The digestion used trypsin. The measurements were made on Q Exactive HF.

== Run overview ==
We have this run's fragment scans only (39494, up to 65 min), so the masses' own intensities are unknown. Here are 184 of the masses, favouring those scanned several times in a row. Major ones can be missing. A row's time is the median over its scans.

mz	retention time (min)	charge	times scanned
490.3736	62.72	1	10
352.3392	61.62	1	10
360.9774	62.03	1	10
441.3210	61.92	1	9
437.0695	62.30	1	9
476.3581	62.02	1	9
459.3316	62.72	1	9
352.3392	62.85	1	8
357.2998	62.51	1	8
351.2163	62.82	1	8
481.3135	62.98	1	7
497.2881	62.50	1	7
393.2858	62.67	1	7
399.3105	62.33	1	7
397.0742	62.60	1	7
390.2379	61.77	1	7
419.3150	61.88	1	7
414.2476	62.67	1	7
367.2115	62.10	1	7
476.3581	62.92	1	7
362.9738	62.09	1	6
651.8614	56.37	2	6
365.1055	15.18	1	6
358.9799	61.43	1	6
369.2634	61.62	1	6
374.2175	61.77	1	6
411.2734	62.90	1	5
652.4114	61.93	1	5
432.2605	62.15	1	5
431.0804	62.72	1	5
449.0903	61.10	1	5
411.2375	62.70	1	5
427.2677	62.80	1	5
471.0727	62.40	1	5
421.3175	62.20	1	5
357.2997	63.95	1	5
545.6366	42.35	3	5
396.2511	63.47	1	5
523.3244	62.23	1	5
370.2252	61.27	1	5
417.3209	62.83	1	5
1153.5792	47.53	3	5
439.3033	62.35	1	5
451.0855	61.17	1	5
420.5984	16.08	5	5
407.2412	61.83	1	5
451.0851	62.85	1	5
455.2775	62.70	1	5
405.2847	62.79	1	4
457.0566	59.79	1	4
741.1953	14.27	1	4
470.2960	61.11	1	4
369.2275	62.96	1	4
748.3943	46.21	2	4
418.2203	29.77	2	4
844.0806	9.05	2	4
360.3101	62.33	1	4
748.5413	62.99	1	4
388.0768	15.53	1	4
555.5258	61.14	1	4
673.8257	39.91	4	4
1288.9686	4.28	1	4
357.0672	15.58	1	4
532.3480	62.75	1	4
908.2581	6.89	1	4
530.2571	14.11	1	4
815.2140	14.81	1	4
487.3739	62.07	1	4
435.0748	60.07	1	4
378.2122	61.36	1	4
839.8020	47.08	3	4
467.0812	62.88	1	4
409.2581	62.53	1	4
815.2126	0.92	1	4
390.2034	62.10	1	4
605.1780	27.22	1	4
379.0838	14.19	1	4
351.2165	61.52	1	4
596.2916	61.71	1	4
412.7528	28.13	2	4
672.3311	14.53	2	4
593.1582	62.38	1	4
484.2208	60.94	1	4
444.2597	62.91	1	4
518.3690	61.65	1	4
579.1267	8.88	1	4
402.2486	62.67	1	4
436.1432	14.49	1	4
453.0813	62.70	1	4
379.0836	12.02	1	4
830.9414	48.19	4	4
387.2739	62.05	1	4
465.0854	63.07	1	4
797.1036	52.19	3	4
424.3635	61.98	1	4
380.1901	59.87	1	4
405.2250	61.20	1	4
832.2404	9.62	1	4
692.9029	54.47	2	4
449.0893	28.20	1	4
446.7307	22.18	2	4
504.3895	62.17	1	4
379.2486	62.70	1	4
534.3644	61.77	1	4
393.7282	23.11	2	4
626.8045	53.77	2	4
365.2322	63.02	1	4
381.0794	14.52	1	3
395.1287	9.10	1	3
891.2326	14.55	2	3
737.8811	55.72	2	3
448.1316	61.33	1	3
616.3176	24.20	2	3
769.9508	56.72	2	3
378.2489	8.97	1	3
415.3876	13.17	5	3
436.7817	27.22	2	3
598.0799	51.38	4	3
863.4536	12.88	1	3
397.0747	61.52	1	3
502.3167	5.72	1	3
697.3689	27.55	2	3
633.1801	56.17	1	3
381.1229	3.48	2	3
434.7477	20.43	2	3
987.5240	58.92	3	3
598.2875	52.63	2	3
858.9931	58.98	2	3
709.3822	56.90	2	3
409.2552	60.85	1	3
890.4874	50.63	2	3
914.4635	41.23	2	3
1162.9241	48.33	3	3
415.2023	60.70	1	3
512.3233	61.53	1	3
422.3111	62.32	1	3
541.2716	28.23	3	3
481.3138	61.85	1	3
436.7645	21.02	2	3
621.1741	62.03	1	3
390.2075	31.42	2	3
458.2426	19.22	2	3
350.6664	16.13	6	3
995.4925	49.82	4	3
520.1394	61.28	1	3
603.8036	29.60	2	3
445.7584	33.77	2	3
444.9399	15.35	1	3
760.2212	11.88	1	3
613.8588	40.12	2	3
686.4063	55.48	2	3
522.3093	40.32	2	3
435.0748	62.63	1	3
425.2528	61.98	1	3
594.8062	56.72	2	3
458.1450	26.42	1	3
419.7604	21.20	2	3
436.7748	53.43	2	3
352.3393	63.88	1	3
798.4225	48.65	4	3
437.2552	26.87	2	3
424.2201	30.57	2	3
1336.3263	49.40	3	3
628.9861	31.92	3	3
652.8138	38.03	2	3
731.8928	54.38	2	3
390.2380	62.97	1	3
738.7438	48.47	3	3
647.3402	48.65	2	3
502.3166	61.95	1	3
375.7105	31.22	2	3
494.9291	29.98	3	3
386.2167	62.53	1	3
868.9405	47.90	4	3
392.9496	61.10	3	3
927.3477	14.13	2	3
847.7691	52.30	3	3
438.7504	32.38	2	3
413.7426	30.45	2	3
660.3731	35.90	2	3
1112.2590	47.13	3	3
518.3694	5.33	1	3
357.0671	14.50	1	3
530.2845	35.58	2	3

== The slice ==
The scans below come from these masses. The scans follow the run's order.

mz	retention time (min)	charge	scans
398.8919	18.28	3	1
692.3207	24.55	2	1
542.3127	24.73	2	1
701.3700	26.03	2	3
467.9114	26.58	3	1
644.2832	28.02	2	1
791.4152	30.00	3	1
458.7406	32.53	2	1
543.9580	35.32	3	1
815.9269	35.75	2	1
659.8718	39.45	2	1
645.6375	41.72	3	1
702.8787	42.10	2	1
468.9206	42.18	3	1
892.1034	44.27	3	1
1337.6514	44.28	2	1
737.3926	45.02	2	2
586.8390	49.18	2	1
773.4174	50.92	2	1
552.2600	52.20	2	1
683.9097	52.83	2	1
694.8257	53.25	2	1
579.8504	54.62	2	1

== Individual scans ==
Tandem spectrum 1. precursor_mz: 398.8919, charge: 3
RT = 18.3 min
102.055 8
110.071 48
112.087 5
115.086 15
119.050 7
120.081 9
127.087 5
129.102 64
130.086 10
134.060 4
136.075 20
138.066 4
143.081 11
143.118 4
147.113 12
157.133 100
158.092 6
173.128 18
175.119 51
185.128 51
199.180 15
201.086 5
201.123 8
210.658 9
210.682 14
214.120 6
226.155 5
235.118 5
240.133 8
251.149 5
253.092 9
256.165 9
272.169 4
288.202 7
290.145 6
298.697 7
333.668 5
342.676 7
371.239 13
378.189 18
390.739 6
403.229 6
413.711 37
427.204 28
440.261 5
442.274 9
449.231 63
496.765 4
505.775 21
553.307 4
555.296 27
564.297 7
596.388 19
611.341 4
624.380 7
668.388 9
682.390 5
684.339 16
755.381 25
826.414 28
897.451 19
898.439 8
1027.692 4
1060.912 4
Call: ALIAAAEKHDR, 0.99
Fragment matches:
102.055,immonium E
110.071,immonium H
112.087,immonium R-17
115.086,int. AA-28
143.081,int. AA
157.133,a2
158.092,y1-17
175.119,y1
185.128,b2
201.086,int. AE
214.120,int. AAA
253.092,int. HD
256.165,int. IAA
290.145,y2
333.668,y5-18^2+
342.676,y5^2+
378.189,y6^2+
413.711,y7^2+
427.204,y3
449.231,y8^2+
496.765,y9-18^2+
505.775,y9^2+
553.307,y10-18^2+
555.296,y4
684.339,y5
755.381,y6
826.414,y7
897.451,y8

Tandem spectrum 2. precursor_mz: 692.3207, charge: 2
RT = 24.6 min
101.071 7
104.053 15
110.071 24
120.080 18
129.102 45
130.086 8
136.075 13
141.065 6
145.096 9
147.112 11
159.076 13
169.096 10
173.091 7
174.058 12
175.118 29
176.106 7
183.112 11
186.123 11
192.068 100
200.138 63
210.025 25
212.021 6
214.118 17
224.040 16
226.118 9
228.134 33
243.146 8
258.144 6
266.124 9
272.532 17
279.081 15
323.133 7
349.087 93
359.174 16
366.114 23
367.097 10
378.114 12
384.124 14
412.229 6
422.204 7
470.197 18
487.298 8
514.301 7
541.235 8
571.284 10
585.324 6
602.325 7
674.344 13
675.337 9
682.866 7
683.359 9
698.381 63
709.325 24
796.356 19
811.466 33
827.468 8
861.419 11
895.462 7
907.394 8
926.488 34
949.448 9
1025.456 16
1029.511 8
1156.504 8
Call: NLMTQSPAAHQEG, 0.99
Fragment matches:
101.071,immonium Q
104.053,immonium M
110.071,immonium H
200.138,a2
228.134,b2
359.174,b3
470.197,y4
541.235,y5
709.325,y7
796.356,y8
907.394,y9-17
1025.456,y10
1156.504,y11
Further peaks fit a co-eluting peptide: VNNKDLPSPIER (2+, m/z 691.38): y1 175.118, b2 214.118, b5 571.284, y6 698.381, y7 811.466, y8 926.488

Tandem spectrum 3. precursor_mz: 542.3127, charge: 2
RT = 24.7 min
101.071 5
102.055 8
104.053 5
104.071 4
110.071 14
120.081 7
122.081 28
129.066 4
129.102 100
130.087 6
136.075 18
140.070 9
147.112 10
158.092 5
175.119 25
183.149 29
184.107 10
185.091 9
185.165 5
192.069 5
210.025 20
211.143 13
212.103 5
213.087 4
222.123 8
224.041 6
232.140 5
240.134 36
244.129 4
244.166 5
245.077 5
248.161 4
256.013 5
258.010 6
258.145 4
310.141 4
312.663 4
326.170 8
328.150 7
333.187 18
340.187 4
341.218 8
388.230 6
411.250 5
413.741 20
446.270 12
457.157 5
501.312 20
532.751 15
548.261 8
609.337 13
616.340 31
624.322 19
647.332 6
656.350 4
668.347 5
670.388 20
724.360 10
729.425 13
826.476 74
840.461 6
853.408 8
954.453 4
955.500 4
Call: EKPIDIVNR, 0.95
Fragment matches:
102.055,a1
158.092,y1-17
175.119,y1
240.134,b2-18
258.145,b2
326.170,int. PID
340.187,b6-17^2+
388.230,y3
413.741,y7^2+
501.312,y4
616.340,y5
729.425,y6
826.476,y7
Further peaks fit a co-eluting peptide: QTEDYITGR (2+, m/z 541.76): y2 232.140, y3 333.187, y4 446.270, y5 609.337, y6 724.360, y7 853.408, y8 954.453

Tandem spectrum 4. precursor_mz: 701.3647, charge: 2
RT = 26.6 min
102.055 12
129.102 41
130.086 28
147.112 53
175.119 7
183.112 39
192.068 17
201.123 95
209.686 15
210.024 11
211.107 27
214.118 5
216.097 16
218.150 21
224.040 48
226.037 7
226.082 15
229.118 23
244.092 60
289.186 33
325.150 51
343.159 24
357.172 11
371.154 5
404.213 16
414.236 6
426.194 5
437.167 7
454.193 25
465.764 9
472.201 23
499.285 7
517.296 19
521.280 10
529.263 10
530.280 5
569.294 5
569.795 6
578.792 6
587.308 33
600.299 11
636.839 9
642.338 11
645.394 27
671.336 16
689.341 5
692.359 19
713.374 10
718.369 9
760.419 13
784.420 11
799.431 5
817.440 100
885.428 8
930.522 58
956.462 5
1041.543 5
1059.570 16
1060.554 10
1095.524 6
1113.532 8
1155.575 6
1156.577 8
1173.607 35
Call: EVNELGDKLDAAK, 0.99
Fragment matches:
102.055,a1
129.102,y1-18
130.086,y1-17
147.112,y1
201.123,a2
211.107,b2-18
214.118,int. VN
216.097,int. NE-28
218.150,y2
226.082,int. NE-18
229.118,b2
244.092,int. NE
289.186,y3
325.150,b3-18
343.159,b3
404.213,y4
414.236,int. LGDK
454.193,b4-18
465.764,y9^2+
472.201,b4
499.285,y5-18
517.296,y5
521.280,y10-18^2+
530.280,y10^2+
578.792,y11-17^2+
587.308,y11^2+
636.839,y12^2+
645.394,y6
692.359,precursor-18^2+
760.419,y7
799.431,y8-18
817.440,y8
885.428,b8
930.522,y9
1041.543,y10-18
1059.570,y10
1095.524,b10-18
1113.532,b10
1156.577,y11-17
1173.607,y11

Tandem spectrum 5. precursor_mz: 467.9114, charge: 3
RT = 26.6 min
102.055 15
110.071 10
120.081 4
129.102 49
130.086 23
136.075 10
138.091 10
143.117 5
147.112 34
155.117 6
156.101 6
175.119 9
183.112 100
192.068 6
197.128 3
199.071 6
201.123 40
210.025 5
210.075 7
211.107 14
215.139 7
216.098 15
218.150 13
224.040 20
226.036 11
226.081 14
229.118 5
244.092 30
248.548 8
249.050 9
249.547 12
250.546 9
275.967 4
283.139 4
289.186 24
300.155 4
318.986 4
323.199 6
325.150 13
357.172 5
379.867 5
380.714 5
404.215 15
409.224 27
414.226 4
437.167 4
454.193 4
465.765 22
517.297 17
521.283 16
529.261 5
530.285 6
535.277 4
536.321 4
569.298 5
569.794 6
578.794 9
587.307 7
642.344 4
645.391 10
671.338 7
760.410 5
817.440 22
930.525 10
The same neutral mass as scan 4, at another charge and at about the same time. Recurring here: scan 4's y4, y5, y6, y8, y9, y9^2+, y10^2+ and y11^2+.
Call: EVNELGDKLDAAK, 0.99
Fragment matches:
102.055,a1
129.102,y1-18
130.086,y1-17
147.112,y1
201.123,a2
211.107,b2-18
216.098,int. NE-28
218.150,y2
226.081,int. NE-18
229.118,b2
244.092,int. NE
289.186,y3
300.155,int. ELG
323.199,y6^2+
325.150,b3-18
380.714,y7^2+
404.215,y4
409.224,y8^2+
454.193,b4-18
465.765,y9^2+
517.297,y5
521.283,y10-18^2+
530.285,y10^2+
578.794,y11-17^2+
587.307,y11^2+
645.391,y6
817.440,y8
930.525,y9

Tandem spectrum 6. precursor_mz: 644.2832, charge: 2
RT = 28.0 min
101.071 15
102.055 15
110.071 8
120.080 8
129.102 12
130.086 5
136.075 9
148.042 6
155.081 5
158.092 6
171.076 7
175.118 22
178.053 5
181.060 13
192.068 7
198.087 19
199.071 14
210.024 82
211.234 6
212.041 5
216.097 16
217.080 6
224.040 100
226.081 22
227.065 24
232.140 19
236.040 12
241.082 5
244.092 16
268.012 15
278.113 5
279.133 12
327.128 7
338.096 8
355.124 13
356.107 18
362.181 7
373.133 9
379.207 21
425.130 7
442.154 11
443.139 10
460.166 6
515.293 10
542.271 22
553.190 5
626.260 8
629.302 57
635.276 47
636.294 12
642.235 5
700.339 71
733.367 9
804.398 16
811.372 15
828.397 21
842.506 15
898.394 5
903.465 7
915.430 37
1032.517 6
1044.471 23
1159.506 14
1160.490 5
Call: QDESQASYFGR, 0.99
Fragment matches:
101.071,a1
102.055,immonium E
120.080,immonium F
136.075,immonium Y
158.092,y1-17
175.118,y1
199.071,int. ES-18
216.097,a2
217.080,int. ES
226.081,b2-18
227.065,b2-17
232.140,y2
244.092,b2
355.124,b3-18
356.107,b3-17
362.181,y3-17
373.133,b3
379.207,y3
442.154,b4-18
443.139,b4-17
460.166,b4
542.271,y4
629.302,y5
635.276,precursor-18^2+
642.235,b6-17
700.339,y6
811.372,y7-17
828.397,y7
898.394,y8-17
915.430,y8
1044.471,y9
1159.506,y10

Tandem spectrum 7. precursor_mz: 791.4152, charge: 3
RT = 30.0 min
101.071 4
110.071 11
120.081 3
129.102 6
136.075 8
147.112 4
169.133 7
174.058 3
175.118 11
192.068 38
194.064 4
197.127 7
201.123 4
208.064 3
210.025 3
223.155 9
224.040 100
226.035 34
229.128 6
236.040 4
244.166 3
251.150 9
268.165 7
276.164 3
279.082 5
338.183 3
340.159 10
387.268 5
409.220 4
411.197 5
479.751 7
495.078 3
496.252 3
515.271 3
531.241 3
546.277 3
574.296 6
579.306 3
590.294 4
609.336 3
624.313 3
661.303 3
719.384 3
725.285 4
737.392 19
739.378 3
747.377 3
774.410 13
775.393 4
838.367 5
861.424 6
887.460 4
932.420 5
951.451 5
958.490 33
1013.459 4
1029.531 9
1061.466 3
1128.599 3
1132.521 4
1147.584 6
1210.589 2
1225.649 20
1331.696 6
Call: ISHASLQPGGQAPVAPSAINAETR, 0.99
Fragment matches:
101.071,immonium Q
110.071,immonium H
175.118,y1
201.123,b2
268.165,int. APV
276.164,y2
338.183,b3
340.159,int. QPGG
409.220,b4
411.197,int. PGGQA
479.751,y9^2+
496.252,b5
515.271,y10^2+
574.296,b12^2+
590.294,y5
609.336,b6
719.384,b7-18
737.392,b7
774.410,y7
958.490,y9
1029.531,y10
1128.599,y11
1147.584,b12
1225.649,y12

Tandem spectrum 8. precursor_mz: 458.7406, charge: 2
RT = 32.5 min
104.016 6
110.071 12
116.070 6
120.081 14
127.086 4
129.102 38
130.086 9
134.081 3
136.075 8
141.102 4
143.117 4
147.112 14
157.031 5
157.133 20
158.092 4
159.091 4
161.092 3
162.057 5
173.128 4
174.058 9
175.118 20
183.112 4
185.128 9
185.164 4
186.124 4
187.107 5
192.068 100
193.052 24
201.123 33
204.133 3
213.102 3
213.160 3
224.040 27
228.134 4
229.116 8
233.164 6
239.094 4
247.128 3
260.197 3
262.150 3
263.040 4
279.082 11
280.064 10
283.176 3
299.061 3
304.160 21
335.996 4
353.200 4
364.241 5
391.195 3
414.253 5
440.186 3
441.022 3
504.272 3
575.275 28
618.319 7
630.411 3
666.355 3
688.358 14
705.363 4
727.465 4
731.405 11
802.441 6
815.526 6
Call: DLIGVDER, 0.50; alternatively none of these, 0.50
Fragment matches:
158.092,y1-17
175.118,y1
201.123,a2
229.116,b2
304.160,y2
575.275,y5
688.358,y6

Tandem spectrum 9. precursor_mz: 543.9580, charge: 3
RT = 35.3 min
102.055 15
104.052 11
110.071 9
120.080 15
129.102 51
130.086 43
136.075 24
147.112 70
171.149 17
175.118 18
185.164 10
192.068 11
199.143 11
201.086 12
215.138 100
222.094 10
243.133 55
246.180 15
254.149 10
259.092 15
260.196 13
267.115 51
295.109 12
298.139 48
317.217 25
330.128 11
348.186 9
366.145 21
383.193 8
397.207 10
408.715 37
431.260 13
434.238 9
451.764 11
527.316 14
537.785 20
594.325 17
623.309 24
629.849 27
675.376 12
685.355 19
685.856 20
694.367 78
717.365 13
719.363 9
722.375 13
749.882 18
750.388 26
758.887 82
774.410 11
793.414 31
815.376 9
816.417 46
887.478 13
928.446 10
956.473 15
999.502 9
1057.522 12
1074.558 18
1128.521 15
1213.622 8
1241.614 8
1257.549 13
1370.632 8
Call: IEEALGDRAPFNGLK, 0.99
Fragment matches:
102.055,immonium E
120.080,immonium F
129.102,y1-18
130.086,y1-17
147.112,y1
201.086,int. EA
215.138,a2
243.133,b2
259.092,int. EE
260.196,y2
317.217,y3
330.128,int. EEA
431.260,y4
451.764,y8^2+
537.785,y10^2+
594.325,y11^2+
629.849,y12^2+
675.376,y6
685.355,y13-18^2+
685.856,y13-17^2+
694.367,y13^2+
749.882,y14-18^2+
750.388,y14-18^2+ iso1
758.887,y14^2+
1074.558,y10

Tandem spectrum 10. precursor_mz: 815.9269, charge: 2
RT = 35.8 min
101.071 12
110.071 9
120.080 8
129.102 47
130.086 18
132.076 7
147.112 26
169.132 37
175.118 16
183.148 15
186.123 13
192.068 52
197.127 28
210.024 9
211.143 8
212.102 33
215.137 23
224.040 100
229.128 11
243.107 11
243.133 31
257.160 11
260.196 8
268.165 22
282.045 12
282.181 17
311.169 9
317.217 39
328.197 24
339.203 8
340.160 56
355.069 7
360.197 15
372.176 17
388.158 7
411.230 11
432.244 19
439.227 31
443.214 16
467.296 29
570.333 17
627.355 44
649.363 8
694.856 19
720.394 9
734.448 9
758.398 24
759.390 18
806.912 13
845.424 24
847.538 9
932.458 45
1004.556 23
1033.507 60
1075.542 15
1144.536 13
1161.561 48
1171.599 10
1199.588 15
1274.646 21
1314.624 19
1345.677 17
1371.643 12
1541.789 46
Relative to scan 9, the neutral mass is about 0.99 Da heavier. Recurring here: scan 9's b2, y1, y2 and y3. Shifted by that mass, divided by the ion's charge: that scan's y4 to 432.244, y10 to 1075.542, y13^2+ to 694.856, y14^2+ to 759.390.
Call: IEEALGDRAPFN[Deamidated]GLK, 0.99
Fragment matches:
120.080,immonium F
129.102,y1-18
130.086,y1-17
147.112,y1
215.137,a2
243.133,b2
260.196,y2
317.217,y3
372.176,b3
432.244,y4
443.214,b4
694.856,y13^2+
759.390,y14^2+
806.912,precursor-18^2+
1075.542,y10
1171.599,y11-17
1199.588,b11
1314.624,b12
1371.643,b13

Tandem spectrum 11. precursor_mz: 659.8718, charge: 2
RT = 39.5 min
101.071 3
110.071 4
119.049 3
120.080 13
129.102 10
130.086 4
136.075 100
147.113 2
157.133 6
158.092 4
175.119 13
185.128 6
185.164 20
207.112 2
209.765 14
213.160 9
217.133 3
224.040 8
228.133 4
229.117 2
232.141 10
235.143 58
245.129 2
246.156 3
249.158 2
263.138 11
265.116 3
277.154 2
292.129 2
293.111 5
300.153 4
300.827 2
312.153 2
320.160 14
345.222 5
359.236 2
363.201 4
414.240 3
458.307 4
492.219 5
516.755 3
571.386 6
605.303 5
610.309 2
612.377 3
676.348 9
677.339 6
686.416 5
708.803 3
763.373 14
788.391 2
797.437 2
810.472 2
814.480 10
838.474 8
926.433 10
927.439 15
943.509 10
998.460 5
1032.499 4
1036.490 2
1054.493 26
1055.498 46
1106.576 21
Call: VIYEQDLIVAR, 0.99
Fragment matches:
101.071,immonium Q
136.075,immonium Y
158.092,y1-17
175.119,y1
185.164,a2
213.160,b2
246.156,y2
345.222,y3
458.307,y4
571.386,y5
686.416,y6
797.437,y7-17
814.480,y7
943.509,y8
1106.576,y9
Further peaks fit a co-eluting peptide: YVGAYSALMEGR (2+, m/z 658.82): y2 232.141, b2 263.138, b3 320.160, y4 492.219, y5 605.303, y7 763.373, y8 926.433, y10 1054.493

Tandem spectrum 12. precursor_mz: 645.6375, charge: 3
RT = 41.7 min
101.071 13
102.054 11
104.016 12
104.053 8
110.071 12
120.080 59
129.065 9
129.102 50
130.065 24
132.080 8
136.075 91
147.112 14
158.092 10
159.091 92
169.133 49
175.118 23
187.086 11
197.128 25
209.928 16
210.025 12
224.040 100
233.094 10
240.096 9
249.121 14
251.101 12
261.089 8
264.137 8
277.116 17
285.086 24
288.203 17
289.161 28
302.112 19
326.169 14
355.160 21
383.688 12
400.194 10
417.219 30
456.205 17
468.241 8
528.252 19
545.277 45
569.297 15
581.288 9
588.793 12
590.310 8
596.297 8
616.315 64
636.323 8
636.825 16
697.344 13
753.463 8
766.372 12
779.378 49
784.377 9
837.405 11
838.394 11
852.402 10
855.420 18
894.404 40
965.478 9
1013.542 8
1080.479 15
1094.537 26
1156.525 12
Call: TPEQLQSAWDYAQQGGR, 0.99
Fragment matches:
101.071,immonium Q
102.054,immonium E
136.075,immonium Y
158.092,y1-17
159.091,immonium W
175.118,y1
289.161,y3
302.112,int. WD
355.160,int. PEQ
400.194,y4-17
417.219,y4
456.205,b4
468.241,int. PEQL
528.252,y5-17
545.277,y5
569.297,b5
596.297,int. PEQLQ
616.315,y6
697.344,b6
766.372,b7-18
779.378,y7
784.377,b7
837.405,b8-18
838.394,b8-17
855.420,b8
894.404,y8
1080.479,y9
1156.525,b10

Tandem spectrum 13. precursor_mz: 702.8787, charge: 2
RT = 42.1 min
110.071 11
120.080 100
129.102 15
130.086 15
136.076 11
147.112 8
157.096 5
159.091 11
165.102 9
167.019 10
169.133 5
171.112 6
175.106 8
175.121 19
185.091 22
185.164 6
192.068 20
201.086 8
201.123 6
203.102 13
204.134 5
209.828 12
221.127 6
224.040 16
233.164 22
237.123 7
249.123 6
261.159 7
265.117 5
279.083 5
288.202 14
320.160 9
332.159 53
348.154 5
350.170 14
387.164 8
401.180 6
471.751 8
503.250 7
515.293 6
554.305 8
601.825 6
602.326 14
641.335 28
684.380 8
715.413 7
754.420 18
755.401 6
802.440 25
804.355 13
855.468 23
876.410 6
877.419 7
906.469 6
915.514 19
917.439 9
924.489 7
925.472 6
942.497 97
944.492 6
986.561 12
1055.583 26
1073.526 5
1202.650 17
Call: TTFISTISHELR, 0.99
Fragment matches:
110.071,immonium H
120.080,immonium F
175.106,a2
175.121,y1
185.091,b2-18
201.123,int. IS
203.102,b2
221.127,int. TF-28
233.164,int. FI-28
249.123,int. TF
261.159,int. FI
288.202,y2
332.159,b3-18
350.170,b3
471.751,y8^2+
554.305,y4
601.825,y10^2+
641.335,y5
754.420,y6
855.468,y7
924.489,y8-18
925.472,y8-17
942.497,y8
1055.583,y9
1202.650,y10

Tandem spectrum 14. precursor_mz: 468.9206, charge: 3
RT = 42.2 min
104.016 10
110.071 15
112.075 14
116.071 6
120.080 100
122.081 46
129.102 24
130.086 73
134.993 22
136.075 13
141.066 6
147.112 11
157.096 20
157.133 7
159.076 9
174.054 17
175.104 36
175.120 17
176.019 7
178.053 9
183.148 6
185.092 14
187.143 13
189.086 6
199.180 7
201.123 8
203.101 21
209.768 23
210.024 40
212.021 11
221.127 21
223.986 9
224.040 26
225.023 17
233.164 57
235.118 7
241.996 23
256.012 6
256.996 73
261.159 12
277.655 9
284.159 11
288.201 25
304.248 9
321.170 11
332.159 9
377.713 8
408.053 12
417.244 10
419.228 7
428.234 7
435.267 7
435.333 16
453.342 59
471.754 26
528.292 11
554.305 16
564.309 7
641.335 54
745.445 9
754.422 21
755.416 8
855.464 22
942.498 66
Same neutral mass as scan 13, at another charge and at about the same time. Shared peaks include scan 13's y1, y2, y4, y5, y6, y7, y8 and y8^2+.
Call: TTFISTISHELR, 0.99
Fragment matches:
110.071,immonium H
120.080,immonium F
175.104,a2
175.120,y1
185.092,b2-18
203.101,b2
277.655,y4^2+
288.201,y2
321.170,y5^2+
332.159,b3-18
377.713,y6^2+
417.244,y3
419.228,y7-18^2+
428.234,y7^2+
471.754,y8^2+
528.292,y9^2+
554.305,y4
641.335,y5
754.422,y6
855.464,y7
942.498,y8

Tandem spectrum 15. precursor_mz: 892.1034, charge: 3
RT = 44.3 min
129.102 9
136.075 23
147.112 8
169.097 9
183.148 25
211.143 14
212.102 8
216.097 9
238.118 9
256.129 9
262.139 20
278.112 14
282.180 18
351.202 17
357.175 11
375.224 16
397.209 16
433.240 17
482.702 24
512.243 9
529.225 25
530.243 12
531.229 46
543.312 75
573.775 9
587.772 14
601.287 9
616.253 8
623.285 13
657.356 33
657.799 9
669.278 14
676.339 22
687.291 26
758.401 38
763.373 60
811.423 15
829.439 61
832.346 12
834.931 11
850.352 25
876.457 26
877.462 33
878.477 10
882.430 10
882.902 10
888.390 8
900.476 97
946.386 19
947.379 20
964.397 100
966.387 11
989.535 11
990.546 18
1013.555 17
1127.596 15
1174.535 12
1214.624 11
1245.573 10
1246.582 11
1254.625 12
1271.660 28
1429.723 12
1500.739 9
Call: PSATGDSAYNPLASAGSNLAATNPALDK, 0.99
Fragment matches:
129.102,y1-18
136.075,immonium Y
147.112,y1
169.097,int. PA
183.148,int. PL-28
211.143,int. PL
212.102,int. NP
216.097,int. TN
238.118,b3-18
256.129,b3
262.139,y2
278.112,int. YN
282.180,int. PLA
357.175,b4
375.224,y3
397.209,int. PALD
529.225,b6
543.312,y5
616.253,b7
657.356,y6
669.278,b8-18
687.291,b8
758.401,y7
811.423,y8-18
829.439,y8
832.346,b9-18
850.352,b9
900.476,y9
946.386,b10-18
947.379,b10-17
964.397,b10
1013.555,y10
1127.596,y11
1174.535,b12
1214.624,y12
1245.573,b13
1246.582,b13 iso1
1254.625,y13-17
1271.660,y13
1429.723,y15

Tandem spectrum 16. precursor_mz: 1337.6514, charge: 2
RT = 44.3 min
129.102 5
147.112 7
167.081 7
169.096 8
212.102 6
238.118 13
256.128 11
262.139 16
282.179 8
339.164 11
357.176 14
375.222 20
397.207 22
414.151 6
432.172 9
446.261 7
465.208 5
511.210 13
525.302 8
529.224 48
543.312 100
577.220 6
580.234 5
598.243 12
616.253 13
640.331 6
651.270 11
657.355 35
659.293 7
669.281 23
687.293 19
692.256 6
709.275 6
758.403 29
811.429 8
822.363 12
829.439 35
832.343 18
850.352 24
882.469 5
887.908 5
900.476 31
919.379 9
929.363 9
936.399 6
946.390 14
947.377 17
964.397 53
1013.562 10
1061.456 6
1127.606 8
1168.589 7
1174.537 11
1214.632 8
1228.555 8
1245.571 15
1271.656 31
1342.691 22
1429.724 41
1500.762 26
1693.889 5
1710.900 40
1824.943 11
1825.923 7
The same neutral mass as scan 15, in a different charge state and at about the same time. The peaks in common include scan 15's y7, y8, y9, y10, y11, y12, y13 and y15.
Call: PSATGDSAYNPLASAGSNLAATNPALDK, 0.99
Fragment matches:
129.102,y1-18
147.112,y1
167.081,b2-18
169.096,int. PA
212.102,int. NP
238.118,b3-18
256.128,b3
262.139,y2
282.179,int. PLA
339.164,b4-18
357.176,b4
375.222,y3
397.207,int. PALD
446.261,y4
511.210,b6-18
525.302,y5-18
529.224,b6
543.312,y5
598.243,b7-18
616.253,b7
640.331,y6-17
657.355,y6
669.281,b8-18
687.293,b8
758.403,y7
811.429,y8-18
822.363,a9
829.439,y8
832.343,b9-18
850.352,b9
882.469,y9-18
900.476,y9
936.399,a10
946.390,b10-18
947.377,b10-17
964.397,b10
1013.562,y10
1061.456,b11
1127.606,y11
1174.537,b12
1214.632,y12
1228.555,b13-17
1245.571,b13
1271.656,y13
1342.691,y14
1429.724,y15
1500.762,y16
1710.900,y18
1824.943,y19

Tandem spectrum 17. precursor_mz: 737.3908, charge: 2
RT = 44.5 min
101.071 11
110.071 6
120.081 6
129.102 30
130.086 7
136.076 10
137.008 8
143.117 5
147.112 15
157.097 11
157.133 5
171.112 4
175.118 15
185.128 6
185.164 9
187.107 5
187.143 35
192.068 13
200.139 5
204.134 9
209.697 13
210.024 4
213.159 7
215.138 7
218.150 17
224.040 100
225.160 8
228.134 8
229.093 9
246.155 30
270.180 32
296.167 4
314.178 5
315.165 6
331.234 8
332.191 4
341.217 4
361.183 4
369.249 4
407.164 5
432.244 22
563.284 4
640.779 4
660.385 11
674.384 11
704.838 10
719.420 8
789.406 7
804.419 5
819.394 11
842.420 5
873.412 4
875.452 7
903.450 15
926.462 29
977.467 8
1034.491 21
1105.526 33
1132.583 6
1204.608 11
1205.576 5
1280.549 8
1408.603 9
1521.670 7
Call: GVLVAMNDTVLDAR, 0.99
Fragment matches:
129.102,a2
157.097,b2
175.118,y1
246.155,y2
270.180,b3
361.183,y3
369.249,b4
674.384,y6
789.406,y7
903.450,y8
1034.491,y9
1105.526,y10

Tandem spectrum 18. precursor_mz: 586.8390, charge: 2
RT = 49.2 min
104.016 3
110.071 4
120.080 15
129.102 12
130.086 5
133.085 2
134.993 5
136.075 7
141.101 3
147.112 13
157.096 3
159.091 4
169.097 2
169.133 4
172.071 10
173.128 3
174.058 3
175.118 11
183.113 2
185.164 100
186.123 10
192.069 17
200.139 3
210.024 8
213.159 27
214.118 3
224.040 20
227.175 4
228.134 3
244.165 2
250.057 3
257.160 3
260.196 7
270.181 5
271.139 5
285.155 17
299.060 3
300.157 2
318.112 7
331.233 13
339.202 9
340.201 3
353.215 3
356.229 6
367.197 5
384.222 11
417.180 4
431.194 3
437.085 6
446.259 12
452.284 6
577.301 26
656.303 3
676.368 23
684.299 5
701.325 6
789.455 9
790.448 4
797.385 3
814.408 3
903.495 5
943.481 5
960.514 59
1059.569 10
Call: LVGNLVMDALK, 0.99
Fragment matches:
129.102,y1-18
130.086,y1-17
147.112,y1
157.096,int. VG
172.071,int. GN
185.164,a2
200.139,int. NL-28
213.159,b2
228.134,int. NL
260.196,y2
270.181,b3
271.139,int. VGN
285.155,int. GNL
318.112,int. MDA
331.233,y3
356.229,a4
367.197,b4-17
384.222,b4
417.180,int. VMDA
431.194,int. MDAL
446.259,y4
577.301,y5
676.368,y6
789.455,y7
903.495,y8
943.481,y9-17
960.514,y9

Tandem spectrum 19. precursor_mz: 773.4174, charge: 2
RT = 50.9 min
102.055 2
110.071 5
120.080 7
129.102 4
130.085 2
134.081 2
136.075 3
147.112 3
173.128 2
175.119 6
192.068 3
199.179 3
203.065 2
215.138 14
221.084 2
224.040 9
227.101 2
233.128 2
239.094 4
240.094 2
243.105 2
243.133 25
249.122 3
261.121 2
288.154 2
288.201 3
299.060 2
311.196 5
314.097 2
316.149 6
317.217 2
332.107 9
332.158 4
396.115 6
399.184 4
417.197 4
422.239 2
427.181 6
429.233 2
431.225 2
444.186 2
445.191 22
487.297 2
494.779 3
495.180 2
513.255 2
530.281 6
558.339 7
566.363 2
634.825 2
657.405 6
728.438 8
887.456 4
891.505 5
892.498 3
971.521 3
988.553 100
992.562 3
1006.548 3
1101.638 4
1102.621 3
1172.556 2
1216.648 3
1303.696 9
Call: IESDIPYAVAQALR, 0.99
Fragment matches:
102.055,immonium E
136.075,immonium Y
175.119,y1
203.065,int. SD
215.138,a2
233.128,int. PY-28
243.133,b2
261.121,int. PY
288.201,y2
314.097,int. ESD-18
316.149,int. SDI
332.107,int. ESD
332.158,int. PYA
417.197,a4
427.181,b4-18
431.225,int. PYAV
445.191,b4
487.297,y4
494.779,y9^2+
558.339,y5
657.405,y6
728.438,y7
891.505,y8
971.521,y9-17
988.553,y9
1101.638,y10
1303.696,y12

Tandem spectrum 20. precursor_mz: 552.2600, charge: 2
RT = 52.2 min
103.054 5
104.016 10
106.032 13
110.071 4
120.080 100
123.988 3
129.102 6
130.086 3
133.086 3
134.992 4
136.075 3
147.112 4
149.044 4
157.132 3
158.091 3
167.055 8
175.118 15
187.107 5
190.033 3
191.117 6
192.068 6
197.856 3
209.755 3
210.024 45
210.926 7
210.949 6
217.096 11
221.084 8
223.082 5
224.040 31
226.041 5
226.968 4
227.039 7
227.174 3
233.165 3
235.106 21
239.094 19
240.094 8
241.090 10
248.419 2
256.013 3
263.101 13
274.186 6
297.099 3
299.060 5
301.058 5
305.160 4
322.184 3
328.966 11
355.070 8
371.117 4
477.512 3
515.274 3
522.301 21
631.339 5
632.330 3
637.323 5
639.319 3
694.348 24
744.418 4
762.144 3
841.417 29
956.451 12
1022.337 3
Call: FDFGDSLFR, 0.99
Fragment matches:
120.080,immonium F
158.091,y1-17
175.118,y1
235.106,a2
263.101,b2
305.160,y2-17
322.184,y2
522.301,y4
637.323,y5
694.348,y6
841.417,y7
956.451,y8

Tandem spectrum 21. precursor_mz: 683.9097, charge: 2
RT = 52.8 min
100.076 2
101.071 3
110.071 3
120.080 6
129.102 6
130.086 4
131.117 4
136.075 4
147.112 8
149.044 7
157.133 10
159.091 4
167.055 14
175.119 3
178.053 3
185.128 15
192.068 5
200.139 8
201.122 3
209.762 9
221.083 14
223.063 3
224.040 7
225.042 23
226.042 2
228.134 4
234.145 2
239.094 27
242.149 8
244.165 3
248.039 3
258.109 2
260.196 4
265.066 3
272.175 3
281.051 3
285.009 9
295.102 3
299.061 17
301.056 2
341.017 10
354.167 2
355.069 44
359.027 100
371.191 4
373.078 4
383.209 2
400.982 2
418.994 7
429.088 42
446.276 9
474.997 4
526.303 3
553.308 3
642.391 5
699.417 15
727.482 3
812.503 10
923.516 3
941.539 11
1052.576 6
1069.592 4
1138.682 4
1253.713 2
Call: LALQELGPVWIK, 0.99
Fragment matches:
101.071,immonium Q
129.102,y1-18
130.086,y1-17
147.112,y1
157.133,a2
159.091,immonium W
185.128,b2
260.196,y2
371.191,int. LQE
383.209,int. PVW
446.276,y3
526.303,y9-18^2+
642.391,y5
699.417,y6
812.503,y7
923.516,y8-18
941.539,y8
1052.576,y9-17
1069.592,y9
1253.713,y11

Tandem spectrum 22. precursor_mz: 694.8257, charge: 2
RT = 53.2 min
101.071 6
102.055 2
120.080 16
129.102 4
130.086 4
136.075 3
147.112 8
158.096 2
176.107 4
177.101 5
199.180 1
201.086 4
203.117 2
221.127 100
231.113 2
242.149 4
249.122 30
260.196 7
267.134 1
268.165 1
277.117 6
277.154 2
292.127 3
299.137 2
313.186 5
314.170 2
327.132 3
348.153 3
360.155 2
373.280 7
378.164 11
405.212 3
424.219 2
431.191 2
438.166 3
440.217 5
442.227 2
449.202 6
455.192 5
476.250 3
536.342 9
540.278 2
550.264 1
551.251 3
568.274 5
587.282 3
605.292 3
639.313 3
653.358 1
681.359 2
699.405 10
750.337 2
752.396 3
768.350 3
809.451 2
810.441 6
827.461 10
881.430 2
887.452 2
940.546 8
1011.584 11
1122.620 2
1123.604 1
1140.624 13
Call: none found
Part of the spectrum fits: TFEAIQYYLLK (2+, m/z 694.88): y1 147.112, b2 249.122, y2 260.196, y3 373.280, b3 378.164, b4 449.202, y4 536.342, y5 699.405, y6 827.461, y7 940.546, y8 1011.584, y9 1140.624

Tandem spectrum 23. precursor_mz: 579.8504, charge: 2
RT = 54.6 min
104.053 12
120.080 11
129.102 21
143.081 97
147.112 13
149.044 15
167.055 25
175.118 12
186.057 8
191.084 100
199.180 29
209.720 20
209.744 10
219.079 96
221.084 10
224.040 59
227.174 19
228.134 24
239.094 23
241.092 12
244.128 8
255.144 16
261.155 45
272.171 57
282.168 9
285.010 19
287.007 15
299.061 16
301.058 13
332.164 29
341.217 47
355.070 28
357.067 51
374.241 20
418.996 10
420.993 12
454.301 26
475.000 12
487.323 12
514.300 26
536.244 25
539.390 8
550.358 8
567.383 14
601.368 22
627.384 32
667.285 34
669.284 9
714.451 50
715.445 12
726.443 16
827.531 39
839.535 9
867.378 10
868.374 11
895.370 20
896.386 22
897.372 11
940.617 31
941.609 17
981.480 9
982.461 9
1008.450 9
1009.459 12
Call: SMLLLNLINK, 0.99
Fragment matches:
104.053,immonium M
129.102,y1-18
147.112,y1
191.084,a2
219.079,b2
244.128,y2-17
261.155,y2
332.164,b3
341.217,int. LLN
374.241,y3
454.301,int. LLLN
487.323,y4
601.368,y5
714.451,y6
827.531,y7
940.617,y8
Further peaks fit a co-eluting peptide: RYTDMPMLVLLEPR (3+, m/z 578.64): y1 175.118, y2 272.171, y4 514.300, b4 536.244, y5 627.384, b5 667.285, y7 839.535

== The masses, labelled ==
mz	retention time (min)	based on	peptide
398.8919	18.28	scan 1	ALIAAAEKHDR
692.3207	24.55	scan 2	NLMTQSPAAHQEG
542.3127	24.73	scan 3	EKPIDIVNR
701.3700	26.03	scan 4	EVNELGDKLDAAK
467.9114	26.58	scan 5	EVNELGDKLDAAK
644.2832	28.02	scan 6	QDESQASYFGR
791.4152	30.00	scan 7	ISHASLQPGGQAPVAPSAINAETR
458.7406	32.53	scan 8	DLIGVDER (only a guess)
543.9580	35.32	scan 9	IEEALGDRAPFNGLK
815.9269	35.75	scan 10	IEEALGDRAPFN[Deamidated]GLK
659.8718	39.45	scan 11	VIYEQDLIVAR
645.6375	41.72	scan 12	TPEQLQSAWDYAQQGGR
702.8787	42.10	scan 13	TTFISTISHELR
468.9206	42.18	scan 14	TTFISTISHELR
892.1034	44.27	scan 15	PSATGDSAYNPLASAGSNLAATNPALDK
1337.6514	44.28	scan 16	PSATGDSAYNPLASAGSNLAATNPALDK
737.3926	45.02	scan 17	GVLVAMNDTVLDAR
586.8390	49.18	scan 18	LVGNLVMDALK
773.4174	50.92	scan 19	IESDIPYAVAQALR
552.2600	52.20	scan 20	FDFGDSLFR
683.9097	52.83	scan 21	LALQELGPVWIK
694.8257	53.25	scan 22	unlabelled
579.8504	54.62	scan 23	SMLLLNLINK